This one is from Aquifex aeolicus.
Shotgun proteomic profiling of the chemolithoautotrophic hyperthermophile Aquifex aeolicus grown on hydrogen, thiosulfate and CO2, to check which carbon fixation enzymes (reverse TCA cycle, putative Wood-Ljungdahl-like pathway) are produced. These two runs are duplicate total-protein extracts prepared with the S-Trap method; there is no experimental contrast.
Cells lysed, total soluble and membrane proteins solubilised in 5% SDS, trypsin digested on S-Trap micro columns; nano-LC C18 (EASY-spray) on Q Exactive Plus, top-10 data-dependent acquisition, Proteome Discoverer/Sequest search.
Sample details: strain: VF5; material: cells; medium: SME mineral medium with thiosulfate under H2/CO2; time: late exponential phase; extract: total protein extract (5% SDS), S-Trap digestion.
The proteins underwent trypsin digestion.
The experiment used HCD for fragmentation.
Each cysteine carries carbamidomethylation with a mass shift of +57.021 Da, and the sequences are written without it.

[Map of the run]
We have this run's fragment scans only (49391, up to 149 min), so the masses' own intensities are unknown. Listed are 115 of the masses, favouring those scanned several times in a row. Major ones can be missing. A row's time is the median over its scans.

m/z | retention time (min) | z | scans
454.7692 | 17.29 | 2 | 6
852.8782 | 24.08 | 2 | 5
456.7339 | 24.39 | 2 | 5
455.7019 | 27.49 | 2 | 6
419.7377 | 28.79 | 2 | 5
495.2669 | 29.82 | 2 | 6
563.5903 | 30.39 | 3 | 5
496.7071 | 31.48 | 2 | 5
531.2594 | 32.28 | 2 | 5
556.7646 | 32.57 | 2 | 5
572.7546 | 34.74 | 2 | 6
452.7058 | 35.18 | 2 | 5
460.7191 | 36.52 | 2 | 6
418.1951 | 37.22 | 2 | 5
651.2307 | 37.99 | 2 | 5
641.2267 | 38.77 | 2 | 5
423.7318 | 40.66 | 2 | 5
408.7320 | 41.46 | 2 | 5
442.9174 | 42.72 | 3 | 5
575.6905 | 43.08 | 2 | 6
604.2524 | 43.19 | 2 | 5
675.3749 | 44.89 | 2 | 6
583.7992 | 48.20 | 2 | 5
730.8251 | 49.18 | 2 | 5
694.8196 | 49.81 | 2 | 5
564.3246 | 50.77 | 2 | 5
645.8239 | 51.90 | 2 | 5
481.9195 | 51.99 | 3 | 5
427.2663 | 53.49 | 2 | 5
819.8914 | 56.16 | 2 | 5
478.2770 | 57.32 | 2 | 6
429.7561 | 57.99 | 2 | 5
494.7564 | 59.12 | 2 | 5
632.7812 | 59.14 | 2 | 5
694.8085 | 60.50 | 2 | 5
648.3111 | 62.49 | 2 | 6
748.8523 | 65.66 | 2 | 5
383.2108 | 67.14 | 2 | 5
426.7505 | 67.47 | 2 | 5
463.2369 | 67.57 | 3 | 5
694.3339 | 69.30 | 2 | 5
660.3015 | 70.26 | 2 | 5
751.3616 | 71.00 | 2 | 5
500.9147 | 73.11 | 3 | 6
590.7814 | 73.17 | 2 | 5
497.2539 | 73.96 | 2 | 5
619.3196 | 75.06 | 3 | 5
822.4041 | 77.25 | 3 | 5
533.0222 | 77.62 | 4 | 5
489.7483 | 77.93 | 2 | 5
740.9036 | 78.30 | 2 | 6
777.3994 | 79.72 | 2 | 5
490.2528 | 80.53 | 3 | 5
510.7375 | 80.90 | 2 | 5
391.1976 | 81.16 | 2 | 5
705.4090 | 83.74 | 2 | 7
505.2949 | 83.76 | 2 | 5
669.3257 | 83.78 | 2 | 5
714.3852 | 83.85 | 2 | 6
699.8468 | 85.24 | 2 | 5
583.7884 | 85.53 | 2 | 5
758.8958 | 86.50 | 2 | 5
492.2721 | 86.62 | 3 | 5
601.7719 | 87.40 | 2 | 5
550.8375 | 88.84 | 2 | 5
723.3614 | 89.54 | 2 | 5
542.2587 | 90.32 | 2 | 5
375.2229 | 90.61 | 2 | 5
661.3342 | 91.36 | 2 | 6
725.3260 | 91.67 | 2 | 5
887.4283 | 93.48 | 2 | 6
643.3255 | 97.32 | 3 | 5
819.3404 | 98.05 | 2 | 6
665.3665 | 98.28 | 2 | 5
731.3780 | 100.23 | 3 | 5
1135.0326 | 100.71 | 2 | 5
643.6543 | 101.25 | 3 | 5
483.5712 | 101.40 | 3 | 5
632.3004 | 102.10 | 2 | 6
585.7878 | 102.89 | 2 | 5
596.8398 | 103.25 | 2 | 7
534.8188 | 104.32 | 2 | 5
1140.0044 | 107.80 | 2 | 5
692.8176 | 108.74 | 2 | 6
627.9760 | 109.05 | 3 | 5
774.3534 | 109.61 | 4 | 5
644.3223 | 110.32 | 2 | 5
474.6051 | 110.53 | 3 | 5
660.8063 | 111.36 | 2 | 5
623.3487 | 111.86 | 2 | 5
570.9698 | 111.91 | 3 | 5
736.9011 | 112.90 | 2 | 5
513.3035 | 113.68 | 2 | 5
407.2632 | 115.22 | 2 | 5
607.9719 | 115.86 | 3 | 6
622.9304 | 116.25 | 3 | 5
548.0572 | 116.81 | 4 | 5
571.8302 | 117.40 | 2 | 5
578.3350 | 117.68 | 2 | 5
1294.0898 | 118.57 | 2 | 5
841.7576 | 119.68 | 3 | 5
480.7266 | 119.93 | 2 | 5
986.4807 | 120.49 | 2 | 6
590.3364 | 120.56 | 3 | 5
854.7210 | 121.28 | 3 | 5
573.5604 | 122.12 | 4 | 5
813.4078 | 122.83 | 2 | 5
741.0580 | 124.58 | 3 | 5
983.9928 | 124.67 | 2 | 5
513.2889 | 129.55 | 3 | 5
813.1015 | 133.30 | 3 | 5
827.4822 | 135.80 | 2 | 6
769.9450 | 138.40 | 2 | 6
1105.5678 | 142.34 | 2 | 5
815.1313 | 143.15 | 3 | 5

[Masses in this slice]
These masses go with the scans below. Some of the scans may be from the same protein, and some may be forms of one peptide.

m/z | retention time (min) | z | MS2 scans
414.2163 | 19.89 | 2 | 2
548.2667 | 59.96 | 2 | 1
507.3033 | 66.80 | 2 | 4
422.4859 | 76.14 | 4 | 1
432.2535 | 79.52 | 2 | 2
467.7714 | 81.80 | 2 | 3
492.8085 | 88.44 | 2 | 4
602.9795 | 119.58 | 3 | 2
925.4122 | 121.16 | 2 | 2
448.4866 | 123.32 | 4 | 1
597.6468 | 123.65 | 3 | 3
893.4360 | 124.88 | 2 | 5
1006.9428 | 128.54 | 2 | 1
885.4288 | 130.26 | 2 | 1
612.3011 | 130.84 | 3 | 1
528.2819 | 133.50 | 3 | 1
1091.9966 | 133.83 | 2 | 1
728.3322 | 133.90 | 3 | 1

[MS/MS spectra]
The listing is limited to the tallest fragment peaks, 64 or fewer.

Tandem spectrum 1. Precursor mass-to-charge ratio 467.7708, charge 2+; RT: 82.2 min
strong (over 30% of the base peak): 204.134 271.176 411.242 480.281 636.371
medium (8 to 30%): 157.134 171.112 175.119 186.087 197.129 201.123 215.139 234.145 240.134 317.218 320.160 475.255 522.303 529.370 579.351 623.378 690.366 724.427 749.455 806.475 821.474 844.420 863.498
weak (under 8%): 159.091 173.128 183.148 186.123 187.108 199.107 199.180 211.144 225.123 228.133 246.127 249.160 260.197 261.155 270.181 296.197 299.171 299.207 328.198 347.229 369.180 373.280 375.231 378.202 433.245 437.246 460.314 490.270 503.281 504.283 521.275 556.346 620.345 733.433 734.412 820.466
Best match: AGGLGVYLGK
Estimated probability: 0.99
Source protein: Ribonucleoside-diphosphate reductase subunit alpha (nrdA, O66503)
Fragment ions: 636.371 is y6, 204.134 is y2, 480.281 is y4, 271.176 is a4, 863.498 is y9, 186.087 is b3, 317.218 is y3, 320.160 is int(GVY), 806.475 is y8, 579.351 is y5, 749.455 is y7, 299.207 is y3-H2O, 433.245 is int(LGVY), 187.108 is y2-NH3, 270.181 is int(LGV), 228.133 is int(GGL), 186.123 is y2-H2O, 299.171 is b4, 375.231 is y7²⁺, 437.246 is b6-H2O

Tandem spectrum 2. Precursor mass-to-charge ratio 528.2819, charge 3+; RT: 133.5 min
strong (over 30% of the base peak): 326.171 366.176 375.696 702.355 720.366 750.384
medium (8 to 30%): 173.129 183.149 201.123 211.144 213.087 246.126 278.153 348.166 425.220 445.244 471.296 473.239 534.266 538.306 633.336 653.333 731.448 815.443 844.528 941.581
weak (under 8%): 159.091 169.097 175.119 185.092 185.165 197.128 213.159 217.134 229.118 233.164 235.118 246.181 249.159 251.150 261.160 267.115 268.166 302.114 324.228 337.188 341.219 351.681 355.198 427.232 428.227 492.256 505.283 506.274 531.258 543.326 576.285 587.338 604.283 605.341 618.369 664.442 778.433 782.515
Best match: DIHPAVSIPDLFMK
Estimated probability: 0.99
Source protein: Ribonucleoside-diphosphate reductase subunit alpha (nrdA, O66503)
Fragment ions: 750.384 is y6, 366.176 is b3, 702.355 is b7-H2O, 375.696 is y6²⁺, 720.366 is b7, 326.171 is int(IPD), 213.087 is int(PD), 633.336 is b6, 653.333 is y5, 538.306 is y4, 534.266 is b5, 473.239 is int(PDLF), 183.149 is int(IP-CO), 278.153 is y2, 211.144 is int(IP), 425.220 is y3, 348.166 is b3-H2O, 201.123 is a2, 815.443 is b8-H2O, 229.118 is b2, 605.341 is a6, 185.092 is int(PD-CO), 355.198 is int(PAVS), 261.160 is int(LF), 169.097 is int(PA), 235.118 is int(HP), 506.274 is a5, 604.283 is int(PDLFM), 268.166 is int(PAV), 233.164 is int(LF-CO), 351.681 is b7-H2O²⁺, 251.150 is int(IH)

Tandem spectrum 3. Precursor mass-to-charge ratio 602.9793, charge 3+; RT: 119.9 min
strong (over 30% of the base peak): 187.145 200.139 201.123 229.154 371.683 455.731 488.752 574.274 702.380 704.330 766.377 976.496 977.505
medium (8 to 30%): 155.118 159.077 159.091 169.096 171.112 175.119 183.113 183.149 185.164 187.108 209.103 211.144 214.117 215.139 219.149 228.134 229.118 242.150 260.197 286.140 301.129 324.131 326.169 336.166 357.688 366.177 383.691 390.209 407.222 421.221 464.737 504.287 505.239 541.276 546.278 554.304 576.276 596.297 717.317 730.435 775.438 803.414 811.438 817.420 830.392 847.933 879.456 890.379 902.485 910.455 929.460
Best match: AHDIHPAVSIPDLFM[Oxidation]K
Estimated probability: 0.99
Source protein: Ribonucleoside-diphosphate reductase subunit alpha (nrdA, O66503)
Fragment ions: 766.377 is y6, 702.380 is y6-CH4SO, 455.731 is b9-H2O²⁺, 371.683 is b7²⁺, 574.274 is b5, 209.103 is b2, 879.456 is y7, 421.221 is b8²⁺, 336.166 is b6²⁺, 366.177 is int(HDI), 326.169 is int(IPD), 546.278 is a5, 324.131 is b3, 464.737 is b9²⁺, 554.304 is y4, 910.455 is b9-H2O, 383.691 is y6²⁺

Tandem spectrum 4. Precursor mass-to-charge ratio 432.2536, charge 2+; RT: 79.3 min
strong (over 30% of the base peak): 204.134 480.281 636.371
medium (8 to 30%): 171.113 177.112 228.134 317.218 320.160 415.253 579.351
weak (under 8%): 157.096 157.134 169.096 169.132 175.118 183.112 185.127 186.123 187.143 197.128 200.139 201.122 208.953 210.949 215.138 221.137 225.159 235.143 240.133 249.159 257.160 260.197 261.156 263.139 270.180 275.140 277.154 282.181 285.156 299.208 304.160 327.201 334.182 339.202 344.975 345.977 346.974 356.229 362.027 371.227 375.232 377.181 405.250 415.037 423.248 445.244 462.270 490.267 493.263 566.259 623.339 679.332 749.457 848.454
Against scan 1, the neutral mass is about 71.03 Da lighter. The peaks in common include that scan's y2, y3, y4, y5, y6, y7 and y7²⁺. Moved by the same mass: scan 1's b4 to 228.134 (b3 here).
Best match: GGLGVYLGK
Estimated probability: 0.99
Source protein: Ribonucleoside-diphosphate reductase subunit alpha (nrdA, O66503)
Fragment ions: 636.371 is y6, 204.134 is y2, 480.281 is y4, 317.218 is y3, 320.160 is int(GVY), 579.351 is y5, 171.113 is int(GL), 228.134 is b3, 285.156 is b4, 186.123 is y2-H2O, 423.248 is prec-H2O²⁺, 249.159 is int(YL-CO), 749.457 is y7, 235.143 is int(VY-CO), 375.232 is y7²⁺, 462.270 is y4-H2O, 257.160 is a4, 200.139 is a3, 299.208 is y3-H2O, 277.154 is int(YL), 157.096 is int(GV), 270.180 is int(LGV), 263.139 is int(VY), 327.201 is int(GLGV)

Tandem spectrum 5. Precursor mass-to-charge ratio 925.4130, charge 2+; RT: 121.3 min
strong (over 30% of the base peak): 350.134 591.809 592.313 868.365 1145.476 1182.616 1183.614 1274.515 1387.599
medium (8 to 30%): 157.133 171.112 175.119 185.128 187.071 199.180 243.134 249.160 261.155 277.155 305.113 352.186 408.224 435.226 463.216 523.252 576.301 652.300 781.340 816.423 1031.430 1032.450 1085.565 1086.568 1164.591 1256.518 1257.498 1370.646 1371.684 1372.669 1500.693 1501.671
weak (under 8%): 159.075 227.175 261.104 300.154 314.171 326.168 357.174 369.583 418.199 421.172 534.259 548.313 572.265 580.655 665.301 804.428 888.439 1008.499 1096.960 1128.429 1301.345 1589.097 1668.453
Best match: GEYLLENYSEEDFNK
Estimated probability: 0.99
Source protein: Ribonucleoside-diphosphate reductase subunit alpha (nrdA, O66503)
Fragment ions: 350.134 is b3, 1274.515 is y10, 1387.599 is y11, 1145.476 is y9, 868.365 is y7, 1031.430 is y8, 463.216 is b4, 523.252 is y4, 187.071 is b2, 277.155 is int(YL), 435.226 is a4, 1500.693 is y12, 781.340 is y6, 249.160 is int(YL-CO), 408.224 is y3, 261.155 is y2, 1256.518 is y10-H2O, 1257.498 is y10-NH3, 652.300 is y5, 243.134 is int(LE), 576.301 is b5, 199.180 is int(LL-CO), 159.075 is a2, 227.175 is int(LL), 357.174 is int(LEN)

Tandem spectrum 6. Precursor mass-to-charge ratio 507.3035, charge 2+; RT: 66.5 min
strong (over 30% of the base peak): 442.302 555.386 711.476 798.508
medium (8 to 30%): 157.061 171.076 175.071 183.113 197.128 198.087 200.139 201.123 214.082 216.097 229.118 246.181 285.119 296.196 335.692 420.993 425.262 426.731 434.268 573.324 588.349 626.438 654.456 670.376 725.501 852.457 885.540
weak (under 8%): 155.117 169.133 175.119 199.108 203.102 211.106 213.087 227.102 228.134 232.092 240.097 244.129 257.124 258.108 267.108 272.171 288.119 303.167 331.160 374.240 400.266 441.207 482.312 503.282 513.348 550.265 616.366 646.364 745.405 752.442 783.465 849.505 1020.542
Best match: GASSGVIPVVK
Estimated probability: 0.99
Source protein: Ribonucleoside-diphosphate reductase subunit alpha (nrdA, O66503)
Fragment ions: 442.302 is y4, 711.476 is y7, 555.386 is y5, 798.508 is y8, 246.181 is y2, 885.540 is y9, 654.456 is y6, 296.196 is int(PVV), 197.128 is int(PV), 175.071 is int(SS), 216.097 is b3, 198.087 is b3-H2O, 285.119 is b4-H2O, 434.268 is y9-H2O²⁺, 157.061 is int(SS-H2O), 214.082 is int(SSG-H2O), 331.160 is int(SSGV), 244.129 is int(SGV), 232.092 is int(SSG), 169.133 is int(PV-CO), 441.207 is b6-H2O

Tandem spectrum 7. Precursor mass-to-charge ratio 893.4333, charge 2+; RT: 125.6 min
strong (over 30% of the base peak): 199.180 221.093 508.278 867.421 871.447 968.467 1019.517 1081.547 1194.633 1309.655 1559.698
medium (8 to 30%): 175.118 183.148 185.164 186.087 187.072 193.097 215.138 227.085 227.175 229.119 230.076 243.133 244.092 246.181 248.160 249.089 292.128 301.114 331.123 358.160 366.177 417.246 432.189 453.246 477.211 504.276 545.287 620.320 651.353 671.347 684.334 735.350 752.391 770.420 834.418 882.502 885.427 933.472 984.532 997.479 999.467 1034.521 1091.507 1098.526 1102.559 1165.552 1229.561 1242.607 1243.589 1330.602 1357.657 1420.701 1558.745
Best match: LINDTMTYVDQLGM[Oxidation]R
Estimated probability: 0.99
Source protein: Ribonucleoside-diphosphate reductase subunit alpha (nrdA, O66503)
Fragment ions: 199.180 is a2, 1559.698 is y13, 1098.526 is y9, 1034.521 is y9-CH4SO, 227.175 is b2, 1330.602 is y11, 735.350 is y6, 997.479 is y8, 620.320 is y5, 834.418 is y7, 770.420 is y7-CH4SO, 671.347 is y6-CH4SO, 1229.561 is y10, 175.118 is y1

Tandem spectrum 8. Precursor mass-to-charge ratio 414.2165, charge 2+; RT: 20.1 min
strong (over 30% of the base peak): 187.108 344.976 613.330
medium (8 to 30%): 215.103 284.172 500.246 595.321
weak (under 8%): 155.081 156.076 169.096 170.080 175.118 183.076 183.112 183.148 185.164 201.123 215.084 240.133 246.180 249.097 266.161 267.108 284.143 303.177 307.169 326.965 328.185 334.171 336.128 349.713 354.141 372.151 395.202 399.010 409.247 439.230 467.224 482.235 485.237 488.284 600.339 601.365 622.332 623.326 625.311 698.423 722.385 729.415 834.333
Best match: DVLSEHK
Estimated probability: 0.65
Other possibilities: none of these (prob. 0.35)
Source protein: Ribonucleoside-diphosphate reductase subunit alpha (nrdA, O66503), if the peptide is right
Fragment ions: 187.108 is a2, 613.330 is y5, 500.246 is y4, 215.103 is b2, 284.172 is y2, 595.321 is y5-H2O, 266.161 is y2-H2O, 467.224 is int(LSEH), 307.169 is y5²⁺, 354.141 is int(SEH), 482.235 is y4-H2O, 395.202 is y3-H2O, 267.108 is int(EH), 336.128 is int(SEH-H2O), 328.185 is b3, 249.097 is int(EH-H2O), 183.112 is int(LS-H2O), 201.123 is int(LS)

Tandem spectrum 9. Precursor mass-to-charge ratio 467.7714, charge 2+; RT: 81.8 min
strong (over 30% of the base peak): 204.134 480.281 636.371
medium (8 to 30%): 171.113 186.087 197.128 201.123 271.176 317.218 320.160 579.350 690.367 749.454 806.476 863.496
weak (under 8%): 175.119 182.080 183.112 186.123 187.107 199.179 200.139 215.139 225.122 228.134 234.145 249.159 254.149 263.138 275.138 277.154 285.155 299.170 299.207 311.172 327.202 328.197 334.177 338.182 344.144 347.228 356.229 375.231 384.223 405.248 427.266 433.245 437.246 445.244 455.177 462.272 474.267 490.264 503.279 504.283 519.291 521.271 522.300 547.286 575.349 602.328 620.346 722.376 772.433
Same precursor as scan 1 and at about the same time. Recurring here: scan 1's y3, y4, y5, y6, y7, y7²⁺, y8 and y9.
Best match: AGGLGVYLGK
Estimated probability: 0.99
Source protein: Ribonucleoside-diphosphate reductase subunit alpha (nrdA, O66503)
Fragment ions: 636.371 is y6, 204.134 is y2, 480.281 is y4, 186.087 is b3, 271.176 is a4, 317.218 is y3, 863.496 is y9, 320.160 is int(GVY), 806.476 is y8, 579.350 is y5, 749.454 is y7, 171.113 is int(GL), 186.123 is y2-H2O, 228.134 is int(GGL), 433.245 is int(LGVY), 299.170 is b4, 462.272 is y4-H2O, 249.159 is int(YL-CO), 187.107 is y2-NH3, 299.207 is y3-H2O, 375.231 is y7²⁺, 327.202 is int(GLGV), 263.138 is int(VY), 334.177 is int(YLG), 437.246 is b6-H2O, 277.154 is int(YL), 285.155 is int(GGLG), 338.182 is b5-H2O

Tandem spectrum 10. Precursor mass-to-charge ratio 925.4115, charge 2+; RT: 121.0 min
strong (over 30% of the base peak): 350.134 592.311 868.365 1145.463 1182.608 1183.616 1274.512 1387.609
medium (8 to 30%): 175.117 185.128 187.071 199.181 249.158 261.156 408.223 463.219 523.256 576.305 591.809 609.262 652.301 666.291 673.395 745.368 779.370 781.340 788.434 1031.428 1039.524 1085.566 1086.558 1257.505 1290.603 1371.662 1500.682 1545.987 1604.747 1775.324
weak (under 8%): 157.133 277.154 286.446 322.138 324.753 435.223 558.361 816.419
Same precursor as scan 5 and at about the same time. The peaks in common include scan 5's y5, y6, y7, y8, y9, y10, y11 and y12.
Best match: GEYLLENYSEEDFNK
Estimated probability: 0.99
Source protein: Ribonucleoside-diphosphate reductase subunit alpha (nrdA, O66503)
Fragment ions: 350.134 is b3, 1274.512 is y10, 1387.609 is y11, 868.365 is y7, 1145.463 is y9, 1031.428 is y8, 463.219 is b4, 408.223 is y3, 523.256 is y4, 261.156 is y2, 187.071 is b2, 781.340 is y6, 1500.682 is y12, 576.305 is b5, 652.301 is y5, 249.158 is int(YL-CO), 1257.505 is y10-NH3, 322.138 is a3, 435.223 is a4, 277.154 is int(YL)

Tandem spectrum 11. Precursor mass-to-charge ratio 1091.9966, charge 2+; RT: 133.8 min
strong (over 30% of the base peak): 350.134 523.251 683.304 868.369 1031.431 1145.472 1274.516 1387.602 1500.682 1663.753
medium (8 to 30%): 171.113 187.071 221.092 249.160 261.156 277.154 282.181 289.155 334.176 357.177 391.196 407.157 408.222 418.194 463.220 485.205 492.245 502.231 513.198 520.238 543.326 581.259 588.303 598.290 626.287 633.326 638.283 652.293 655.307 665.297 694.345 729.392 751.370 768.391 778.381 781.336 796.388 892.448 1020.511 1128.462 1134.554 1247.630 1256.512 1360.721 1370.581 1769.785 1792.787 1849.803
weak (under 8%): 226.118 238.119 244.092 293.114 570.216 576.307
Against scan 5, the neutral mass is about 333.17 Da heavier. The peaks in common include that scan's y5, y6, y7, y8, y9, y10, y11 and y12. Moved by the same mass: that scan's b2 to 520.238 (b5 here), b3 to 683.304 (b6 here), b4 to 796.388 (b7 here).
Best match: GIYGEYLLENYSEEDFNK
Estimated probability: 0.99
Source protein: Ribonucleoside-diphosphate reductase subunit alpha (nrdA, O66503)
Fragment ions: 1387.602 is y11, 1274.516 is y10, 350.134 is int(YGE), 1145.472 is y9, 1500.682 is y12, 868.369 is y7, 1663.753 is y13, 1031.431 is y8, 523.251 is y4, 683.304 is b6, 261.156 is y2, 408.222 is y3, 652.293 is y5, 796.388 is b7, 492.245 is a5, 781.336 is y6, 334.176 is b3, 520.238 is b5, 463.220 is int(IYGE), 221.092 is int(YG), 513.198 is int(YGEY), 655.307 is a6, 768.391 is a7, 1849.803 is y15, 1256.512 is y10-H2O, 1134.554 is b10-H2O, 391.196 is b4, 277.154 is int(IY), 407.157 is int(ENY), 502.231 is b5-H2O, 171.113 is b2, 665.297 is b6-H2O, 357.177 is int(LEN), 1370.581 is y11-NH3, 249.160 is int(IY-CO), 778.381 is b7-H2O, 187.071 is int(GE), 1020.511 is b9-H2O, 1792.787 is y14, 293.114 is int(EY), 244.092 is int(EN)

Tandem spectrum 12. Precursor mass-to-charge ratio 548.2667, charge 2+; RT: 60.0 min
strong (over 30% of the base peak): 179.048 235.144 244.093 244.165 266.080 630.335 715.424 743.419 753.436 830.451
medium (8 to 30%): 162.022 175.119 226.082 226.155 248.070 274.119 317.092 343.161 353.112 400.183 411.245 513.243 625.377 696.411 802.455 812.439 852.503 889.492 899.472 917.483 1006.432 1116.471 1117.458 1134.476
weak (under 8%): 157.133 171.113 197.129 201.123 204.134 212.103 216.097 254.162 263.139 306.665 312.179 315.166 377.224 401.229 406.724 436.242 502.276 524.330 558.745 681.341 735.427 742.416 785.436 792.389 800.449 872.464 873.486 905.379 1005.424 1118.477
Best match: RPFTQLSSC
Estimated probability: 0.99
Source protein: Ribonucleoside-diphosphate reductase subunit alpha (nrdA, O66503)
Fragment ions: 179.048 is y1, 266.080 is y2, 830.451 is b7, 715.424 is a6, 743.419 is b6, 630.335 is b5, 917.483 is b8, 802.455 is a7, 889.492 is a8, 353.112 is y3, 812.439 is b7-H2O, 899.472 is b8-H2O, 248.070 is y2-H2O, 406.724 is b7-H2O²⁺, 254.162 is b2, 401.229 is b3, 502.276 is b4, 306.665 is b5-H2O²⁺

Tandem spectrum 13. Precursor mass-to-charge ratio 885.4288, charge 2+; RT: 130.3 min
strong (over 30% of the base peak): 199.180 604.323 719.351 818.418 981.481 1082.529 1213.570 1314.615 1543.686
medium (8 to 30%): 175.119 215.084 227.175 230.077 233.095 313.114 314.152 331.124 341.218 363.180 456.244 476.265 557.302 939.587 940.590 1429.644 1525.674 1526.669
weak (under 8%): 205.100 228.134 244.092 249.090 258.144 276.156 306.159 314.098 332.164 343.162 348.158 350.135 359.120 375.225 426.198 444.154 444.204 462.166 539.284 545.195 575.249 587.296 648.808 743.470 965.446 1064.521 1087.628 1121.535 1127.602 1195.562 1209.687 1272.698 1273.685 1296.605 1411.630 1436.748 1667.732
Compared with scan 7, the neutral mass is about 16.01 Da lighter. Shared peaks include scan 7's b2 and y1. Moved by the same mass: that scan's y5 to 604.323, y6 to 719.351, y7 to 818.418, y8 to 981.481, y9 to 1082.529.
Best match: LINDTMTYVDQLGMR
Estimated probability: 0.99
Source protein: Ribonucleoside-diphosphate reductase subunit alpha (nrdA, O66503)
Fragment ions: 1082.529 is y9, 199.180 is a2, 1213.570 is y10, 981.481 is y8, 1543.686 is y13, 818.418 is y7, 719.351 is y6, 604.323 is y5, 1314.615 is y11, 227.175 is b2, 1429.644 is y12, 363.180 is y3, 331.124 is int(NDT), 230.077 is int(ND), 313.114 is int(NDT-H2O), 476.265 is y4, 215.084 is int(TM-H2O), 1526.669 is y13-NH3, 456.244 is b4, 341.218 is b3, 233.095 is int(TM), 175.119 is y1, 1525.674 is y13-H2O, 244.092 is int(DQ), 343.162 is int(IND), 462.166 is int(NDTM), 228.134 is int(IN), 1064.521 is y9-H2O, 539.284 is b5-H2O, 1411.630 is y12-H2O, 648.808 is y11-H2O²⁺, 587.296 is y5-NH3, 306.159 is y2, 1195.562 is y10-H2O, 205.100 is int(TM-CO), 1296.605 is y11-H2O
Probably mixed in: M[Oxidation]TVYGEMPVGVLVVEK [z=2] - 249.090 is b2, 276.156 is y2, 348.158 is b3, 375.225 is y3, 743.470 is y7, 939.587 is y9

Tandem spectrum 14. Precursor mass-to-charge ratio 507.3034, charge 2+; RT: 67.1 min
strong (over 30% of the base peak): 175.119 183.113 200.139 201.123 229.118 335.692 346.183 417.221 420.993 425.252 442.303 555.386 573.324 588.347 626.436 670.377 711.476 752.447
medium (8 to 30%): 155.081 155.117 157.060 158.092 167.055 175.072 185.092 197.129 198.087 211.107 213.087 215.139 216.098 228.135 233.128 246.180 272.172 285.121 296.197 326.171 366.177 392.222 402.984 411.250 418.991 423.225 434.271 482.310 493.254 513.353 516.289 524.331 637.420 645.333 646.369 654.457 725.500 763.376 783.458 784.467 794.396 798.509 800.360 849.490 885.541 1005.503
The same precursor as scan 6. Recurring here: scan 6's b3, y2, y4, y5, y6, y7, y8 and y9.
Best match: GASSGVIPVVK
Estimated probability: 0.99
Source protein: Ribonucleoside-diphosphate reductase subunit alpha (nrdA, O66503)
Fragment ions: 442.303 is y4, 711.476 is y7, 555.386 is y5, 798.509 is y8, 216.098 is b3, 654.457 is y6, 246.180 is y2, 849.490 is b10-H2O, 296.197 is int(PVV), 885.541 is y9, 198.087 is b3-H2O, 434.271 is y9-H2O²⁺, 285.121 is b4-H2O

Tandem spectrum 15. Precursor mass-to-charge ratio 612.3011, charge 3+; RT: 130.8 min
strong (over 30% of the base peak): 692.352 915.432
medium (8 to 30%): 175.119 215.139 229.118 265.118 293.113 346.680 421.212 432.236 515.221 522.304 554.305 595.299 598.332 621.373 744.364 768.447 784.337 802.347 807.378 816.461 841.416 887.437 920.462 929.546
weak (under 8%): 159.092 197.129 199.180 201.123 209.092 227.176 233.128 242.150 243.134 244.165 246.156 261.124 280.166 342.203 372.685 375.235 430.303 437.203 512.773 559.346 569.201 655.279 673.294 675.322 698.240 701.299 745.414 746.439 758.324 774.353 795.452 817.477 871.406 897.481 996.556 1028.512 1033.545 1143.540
Best match: NREDWTLIDPYWAR
Estimated probability: 0.99
Source protein: Ribonucleoside-diphosphate reductase subunit alpha (nrdA, O66503)
Fragment ions: 692.352 is y5, 915.432 is b7, 807.378 is y6, 802.347 is b6, 784.337 is b6-H2O, 346.680 is y5²⁺, 920.462 is y7, 215.139 is int(TL), 515.221 is b4, 887.437 is a7, 595.299 is y4, 175.119 is y1, 432.236 is y3, 229.118 is int(ID), 701.299 is b5, 1143.540 is b9, 201.123 is int(ID-CO), 159.092 is imm(W), 197.129 is int(TL-H2O), 1033.545 is y8, 199.180 is int(LI-CO), 233.128 is int(PY-CO), 774.353 is a6, 261.124 is int(PY), 227.176 is int(LI), 1028.512 is b8, 675.322 is y5-NH3, 342.203 is int(LID), 246.156 is y2

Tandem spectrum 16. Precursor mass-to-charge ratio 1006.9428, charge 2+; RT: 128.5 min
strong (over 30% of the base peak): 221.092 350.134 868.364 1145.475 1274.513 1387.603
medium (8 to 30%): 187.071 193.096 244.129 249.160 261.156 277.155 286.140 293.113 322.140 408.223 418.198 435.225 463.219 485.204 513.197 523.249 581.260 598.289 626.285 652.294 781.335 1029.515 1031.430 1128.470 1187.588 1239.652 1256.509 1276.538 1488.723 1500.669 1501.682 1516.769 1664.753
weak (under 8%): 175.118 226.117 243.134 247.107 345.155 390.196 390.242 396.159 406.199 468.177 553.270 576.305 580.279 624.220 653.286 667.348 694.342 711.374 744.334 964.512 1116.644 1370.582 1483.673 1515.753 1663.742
Relative to scan 5, the neutral mass is about 163.06 Da heavier. The peaks in common include that scan's y5, y6, y7, y8, y9, y10, y11 and y12. Shifted by that mass: that scan's b2 to 350.134 (b3 here), b3 to 513.197 (b4 here), b4 to 626.285 (b5 here).
Best match: YGEYLLENYSEEDFNK
Estimated probability: 0.99
Source protein: Ribonucleoside-diphosphate reductase subunit alpha (nrdA, O66503)
Fragment ions: 350.134 is b3, 1387.603 is y11, 1274.513 is y10, 1145.475 is y9, 868.364 is y7, 221.092 is b2, 1031.430 is y8, 513.197 is b4, 1501.682 is y12 13C, 1500.669 is y12, 277.155 is int(YL), 463.219 is int(GEYL), 598.289 is a5, 626.285 is b5, 261.156 is y2, 408.223 is y3, 523.249 is y4, 485.204 is a4, 249.160 is int(YL-CO), 293.113 is int(EY), 1256.509 is y10-H2O, 652.294 is y5, 193.096 is a2, 1664.753 is y13 13C, 781.335 is y6, 187.071 is int(GE), 322.140 is a3, 244.129 is y2-NH3, 1370.582 is y11-NH3, 243.134 is int(LE), 1663.742 is y13, 1483.673 is y12-NH3, 406.199 is int(EYL)

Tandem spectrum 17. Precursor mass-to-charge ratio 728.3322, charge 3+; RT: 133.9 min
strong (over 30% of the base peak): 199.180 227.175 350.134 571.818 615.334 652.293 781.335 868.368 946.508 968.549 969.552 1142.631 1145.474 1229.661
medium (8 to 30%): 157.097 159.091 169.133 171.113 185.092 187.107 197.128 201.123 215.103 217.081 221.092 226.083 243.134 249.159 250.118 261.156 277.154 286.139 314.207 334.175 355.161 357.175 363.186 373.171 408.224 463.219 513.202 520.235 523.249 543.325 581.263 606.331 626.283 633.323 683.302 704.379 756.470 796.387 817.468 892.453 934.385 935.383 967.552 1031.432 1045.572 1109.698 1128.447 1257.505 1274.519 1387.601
The same neutral mass as scan 11, at another charge and at about the same time. Recurring here: that scan's y4, y5, y6, y7, y8, y9, y10 and y11.
Best match: GIYGEYLLENYSEEDFNK
Estimated probability: 0.99
Source protein: Ribonucleoside-diphosphate reductase subunit alpha (nrdA, O66503)
Fragment ions: 868.368 is y7, 350.134 is int(YGE), 781.335 is y6, 1145.474 is y9, 652.293 is y5, 1031.432 is y8, 171.113 is b2, 261.156 is y2, 408.224 is y3, 523.249 is y4, 1274.519 is y10, 463.219 is int(IYGE), 1387.601 is y11, 796.387 is b7, 683.302 is b6, 357.175 is int(LEN), 520.235 is b5, 334.175 is b3, 1128.447 is y9-NH3
Probably mixed in: LLSPVEIDILTDK [z=2] - 227.175 is b2, 314.207 is b3, 363.186 is y3, 704.379 is y6, 817.468 is y7, 946.508 is y8, 1045.572 is y9, 1142.631 is y10, 1229.661 is y11

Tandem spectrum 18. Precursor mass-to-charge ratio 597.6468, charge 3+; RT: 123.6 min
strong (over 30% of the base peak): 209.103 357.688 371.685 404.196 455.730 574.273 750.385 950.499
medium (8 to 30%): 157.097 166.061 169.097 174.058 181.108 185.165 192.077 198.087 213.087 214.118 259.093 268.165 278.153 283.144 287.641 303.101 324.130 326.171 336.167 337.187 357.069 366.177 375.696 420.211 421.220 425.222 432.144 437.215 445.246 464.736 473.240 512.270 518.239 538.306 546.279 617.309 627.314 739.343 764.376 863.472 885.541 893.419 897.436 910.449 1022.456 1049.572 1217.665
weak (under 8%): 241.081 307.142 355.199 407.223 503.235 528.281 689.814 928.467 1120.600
Relative to scan 3, this peptide measures about 16.00 Da lighter. Recurring here: scan 3's b2, b3, b5, b6²⁺, b7²⁺, b8²⁺ and b9²⁺. Moved by the same mass, divided by the ion's charge: scan 3's y4 to 538.306, y6 to 750.385, y6²⁺ to 375.696, y7 to 863.472.
Best match: AHDIHPAVSIPDLFMK
Estimated probability: 0.99
Source protein: Ribonucleoside-diphosphate reductase subunit alpha (nrdA, O66503)
Fragment ions: 750.385 is y6, 574.273 is b5, 371.685 is b7²⁺, 455.730 is b9-H2O²⁺, 209.103 is b2, 950.499 is y8, 336.167 is b6²⁺, 169.097 is int(PA), 1049.572 is y9, 326.171 is int(IPD), 538.306 is y4, 437.215 is b4, 324.130 is b3, 546.279 is a5, 464.736 is b9²⁺, 278.153 is y2, 213.087 is int(PD), 366.177 is int(HDI), 421.220 is b8²⁺, 425.222 is y3, 375.696 is y6²⁺, 473.240 is int(PDLF), 181.108 is a2, 1217.665 is y11, 910.449 is b9-H2O, 512.270 is b10-H2O²⁺, 287.641 is b5²⁺, 863.472 is y7, 627.314 is b12²⁺, 268.165 is int(PAV), 928.467 is b9, 1120.600 is y10, 528.281 is y14³⁺, 503.235 is int(HDIH), 355.199 is int(PAVS)

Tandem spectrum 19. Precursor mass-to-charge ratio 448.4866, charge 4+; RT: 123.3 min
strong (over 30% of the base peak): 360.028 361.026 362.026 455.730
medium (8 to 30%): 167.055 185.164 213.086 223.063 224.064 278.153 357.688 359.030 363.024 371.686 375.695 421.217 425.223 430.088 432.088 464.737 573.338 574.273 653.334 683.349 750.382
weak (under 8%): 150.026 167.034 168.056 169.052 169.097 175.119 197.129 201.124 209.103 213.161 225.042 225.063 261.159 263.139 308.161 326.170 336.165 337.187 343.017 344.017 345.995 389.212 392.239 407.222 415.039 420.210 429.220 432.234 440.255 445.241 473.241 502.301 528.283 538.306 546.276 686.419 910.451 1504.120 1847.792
Same neutral mass as scan 18, in a different charge state and at about the same time. The peaks in common include scan 18's b8²⁺, b9²⁺, y2, y3, y4, y6, y6²⁺ and y14³⁺.
Best match: AHDIHPAVSIPDLFMK
Estimated probability: 0.99
Source protein: Ribonucleoside-diphosphate reductase subunit alpha (nrdA, O66503)
Fragment ions: 455.730 is b9-H2O²⁺, 371.686 is b7²⁺, 574.273 is b5, 375.695 is y6²⁺, 750.382 is y6, 421.217 is b8²⁺, 464.737 is b9²⁺, 653.334 is y5, 278.153 is y2, 425.223 is y3, 432.234 is y7²⁺, 209.103 is b2, 538.306 is y4, 336.165 is b6²⁺, 326.170 is int(IPD), 910.451 is b9-H2O, 528.283 is y14³⁺, 473.241 is int(PDLF), 546.276 is a5

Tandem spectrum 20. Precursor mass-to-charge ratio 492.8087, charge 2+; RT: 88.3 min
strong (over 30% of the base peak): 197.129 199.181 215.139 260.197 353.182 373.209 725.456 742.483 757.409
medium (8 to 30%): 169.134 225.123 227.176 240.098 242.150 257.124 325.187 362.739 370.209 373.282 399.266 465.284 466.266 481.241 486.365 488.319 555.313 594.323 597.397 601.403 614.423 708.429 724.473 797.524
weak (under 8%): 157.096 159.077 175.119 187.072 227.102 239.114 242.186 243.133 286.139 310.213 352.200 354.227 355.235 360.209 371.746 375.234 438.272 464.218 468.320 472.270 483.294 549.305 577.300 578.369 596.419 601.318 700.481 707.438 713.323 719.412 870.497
Best match: EIQQLLIK
Estimated probability: 0.99
Source protein: Ribonucleoside-diphosphate reductase subunit alpha (nrdA, O66503)
Fragment ions: 215.139 is a2, 742.483 is y6, 353.182 is b3-H2O, 725.456 is y6-NH3, 260.197 is y2, 614.423 is y5, 373.282 is y3, 481.241 is b4-H2O, 486.365 is y4, 597.397 is y5-NH3, 225.123 is b2-H2O, 370.209 is int(IQQ), 594.323 is b5-H2O, 257.124 is int(QQ), 242.150 is int(IQ), 355.235 is int(QLL), 483.294 is int(IQQL), 243.133 is b2, 242.186 is y2-H2O, 371.746 is y6²⁺, 468.320 is int(QLLI)
Probably mixed in: LLGVEVPEK [z=2] - 227.176 is b2, 373.209 is y3, 601.318 is y5, 708.429 is b7, 757.409 is y7, 870.497 is y8

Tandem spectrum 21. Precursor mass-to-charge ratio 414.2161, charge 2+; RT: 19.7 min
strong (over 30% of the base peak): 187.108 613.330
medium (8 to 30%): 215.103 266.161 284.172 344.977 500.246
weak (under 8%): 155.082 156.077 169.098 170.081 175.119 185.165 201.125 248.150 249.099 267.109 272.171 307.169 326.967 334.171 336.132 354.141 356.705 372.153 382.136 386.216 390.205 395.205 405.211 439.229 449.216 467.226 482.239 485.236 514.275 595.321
Best match: DVLSEHK
Estimated probability: 0.95
Source protein: Ribonucleoside-diphosphate reductase subunit alpha (nrdA, O66503)
Fragment ions: 187.108 is a2, 613.330 is y5, 500.246 is y4, 215.103 is b2, 284.172 is y2, 266.161 is y2-H2O, 595.321 is y5-H2O, 467.226 is int(LSEH), 354.141 is int(SEH), 307.169 is y5²⁺, 395.205 is y3-H2O, 482.239 is y4-H2O, 267.109 is int(EH), 336.132 is int(SEH-H2O), 356.705 is y6²⁺, 249.099 is int(EH-H2O), 201.125 is int(LS), 405.211 is prec-H2O²⁺

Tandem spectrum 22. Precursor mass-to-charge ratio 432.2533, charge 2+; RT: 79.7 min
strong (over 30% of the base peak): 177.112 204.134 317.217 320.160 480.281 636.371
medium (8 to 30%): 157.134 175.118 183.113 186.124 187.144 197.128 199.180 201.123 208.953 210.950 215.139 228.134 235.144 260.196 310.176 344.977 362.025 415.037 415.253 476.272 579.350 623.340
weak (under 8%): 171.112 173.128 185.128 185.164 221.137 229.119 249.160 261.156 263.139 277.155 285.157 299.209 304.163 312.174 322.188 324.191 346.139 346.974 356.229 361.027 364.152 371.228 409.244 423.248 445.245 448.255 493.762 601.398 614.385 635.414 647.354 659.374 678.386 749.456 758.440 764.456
The same precursor as scan 4 and at about the same time. Shared peaks include scan 4's b3, b4, y2, y3, y4, y5, y6 and y7.
Best match: GGLGVYLGK
Estimated probability: 0.99
Source protein: Ribonucleoside-diphosphate reductase subunit alpha (nrdA, O66503)
Fragment ions: 636.371 is y6, 204.134 is y2, 480.281 is y4, 317.217 is y3, 320.160 is int(GVY), 579.350 is y5, 310.176 is y6-NH3²⁺, 228.134 is b3, 186.124 is y2-H2O, 423.248 is prec-H2O²⁺, 749.456 is y7, 285.157 is b4, 299.209 is y3-H2O

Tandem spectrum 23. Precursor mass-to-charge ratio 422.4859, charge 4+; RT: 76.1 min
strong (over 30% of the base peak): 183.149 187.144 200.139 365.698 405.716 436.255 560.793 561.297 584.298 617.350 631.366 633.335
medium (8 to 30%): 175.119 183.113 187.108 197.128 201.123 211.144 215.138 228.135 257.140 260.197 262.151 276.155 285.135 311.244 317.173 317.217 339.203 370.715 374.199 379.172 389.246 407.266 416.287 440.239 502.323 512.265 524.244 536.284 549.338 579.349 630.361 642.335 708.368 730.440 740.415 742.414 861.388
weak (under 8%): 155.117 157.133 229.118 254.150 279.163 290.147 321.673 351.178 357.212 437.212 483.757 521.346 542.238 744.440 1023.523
Best match: EVKPLPGSHYYVGIK
Estimated probability: 0.99
Source protein: Ribonucleoside-diphosphate reductase subunit alpha (nrdA, O66503)
Fragment ions: 436.255 is b4-H2O, 561.297 is y10²⁺ 13C, 560.793 is y10²⁺, 512.265 is y9²⁺, 742.414 is y6, 549.338 is b5-H2O, 317.217 is y3, 374.199 is y10³⁺, 416.287 is y4, 440.239 is y7²⁺, 201.123 is a2, 339.203 is b3-H2O, 260.197 is y2, 579.349 is y5, 379.172 is int(PGSH), 357.212 is b3, 229.118 is b2, 1023.523 is y9, 542.238 is int(PGSHY), 483.757 is y8²⁺

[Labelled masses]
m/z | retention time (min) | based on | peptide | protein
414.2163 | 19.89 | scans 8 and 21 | DVLSEHK | nrdA
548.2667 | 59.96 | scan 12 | RPFTQLSSC | nrdA
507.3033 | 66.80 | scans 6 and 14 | GASSGVIPVVK | nrdA
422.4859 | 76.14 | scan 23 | EVKPLPGSHYYVGIK | nrdA
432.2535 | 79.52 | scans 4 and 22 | GGLGVYLGK | nrdA
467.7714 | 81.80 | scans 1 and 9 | AGGLGVYLGK | nrdA
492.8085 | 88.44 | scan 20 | EIQQLLIK | nrdA
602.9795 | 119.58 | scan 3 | AHDIHPAVSIPDLFM[Oxidation]K | nrdA
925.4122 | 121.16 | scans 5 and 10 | GEYLLENYSEEDFNK | nrdA
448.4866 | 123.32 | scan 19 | AHDIHPAVSIPDLFMK | nrdA
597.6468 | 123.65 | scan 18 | AHDIHPAVSIPDLFMK | nrdA
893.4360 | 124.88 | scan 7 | LINDTMTYVDQLGM[Oxidation]R | nrdA
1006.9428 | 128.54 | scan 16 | YGEYLLENYSEEDFNK | nrdA
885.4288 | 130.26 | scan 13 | LINDTMTYVDQLGMR | nrdA
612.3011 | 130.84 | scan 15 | NREDWTLIDPYWAR | nrdA
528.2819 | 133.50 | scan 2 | DIHPAVSIPDLFMK | nrdA
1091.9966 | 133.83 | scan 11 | GIYGEYLLENYSEEDFNK | nrdA
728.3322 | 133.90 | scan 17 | GIYGEYLLENYSEEDFNK | nrdA

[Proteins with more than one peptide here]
- Scans 1, 2, 3, 4, 5, 6, 7, 9, 10, 11, 12, 13, 14, 15, 16, 17, 18, 19, 20, 21, 22 and 23: 14 peptides of Ribonucleoside-diphosphate reductase subunit alpha (nrdA, O66503). These scans cover residues 54-61, 124-141, 208-214, 227-235, 261-270, 283-308, 340-355, 359-372 and 386-400 of its 801 residues. Scan 8 may belong here too.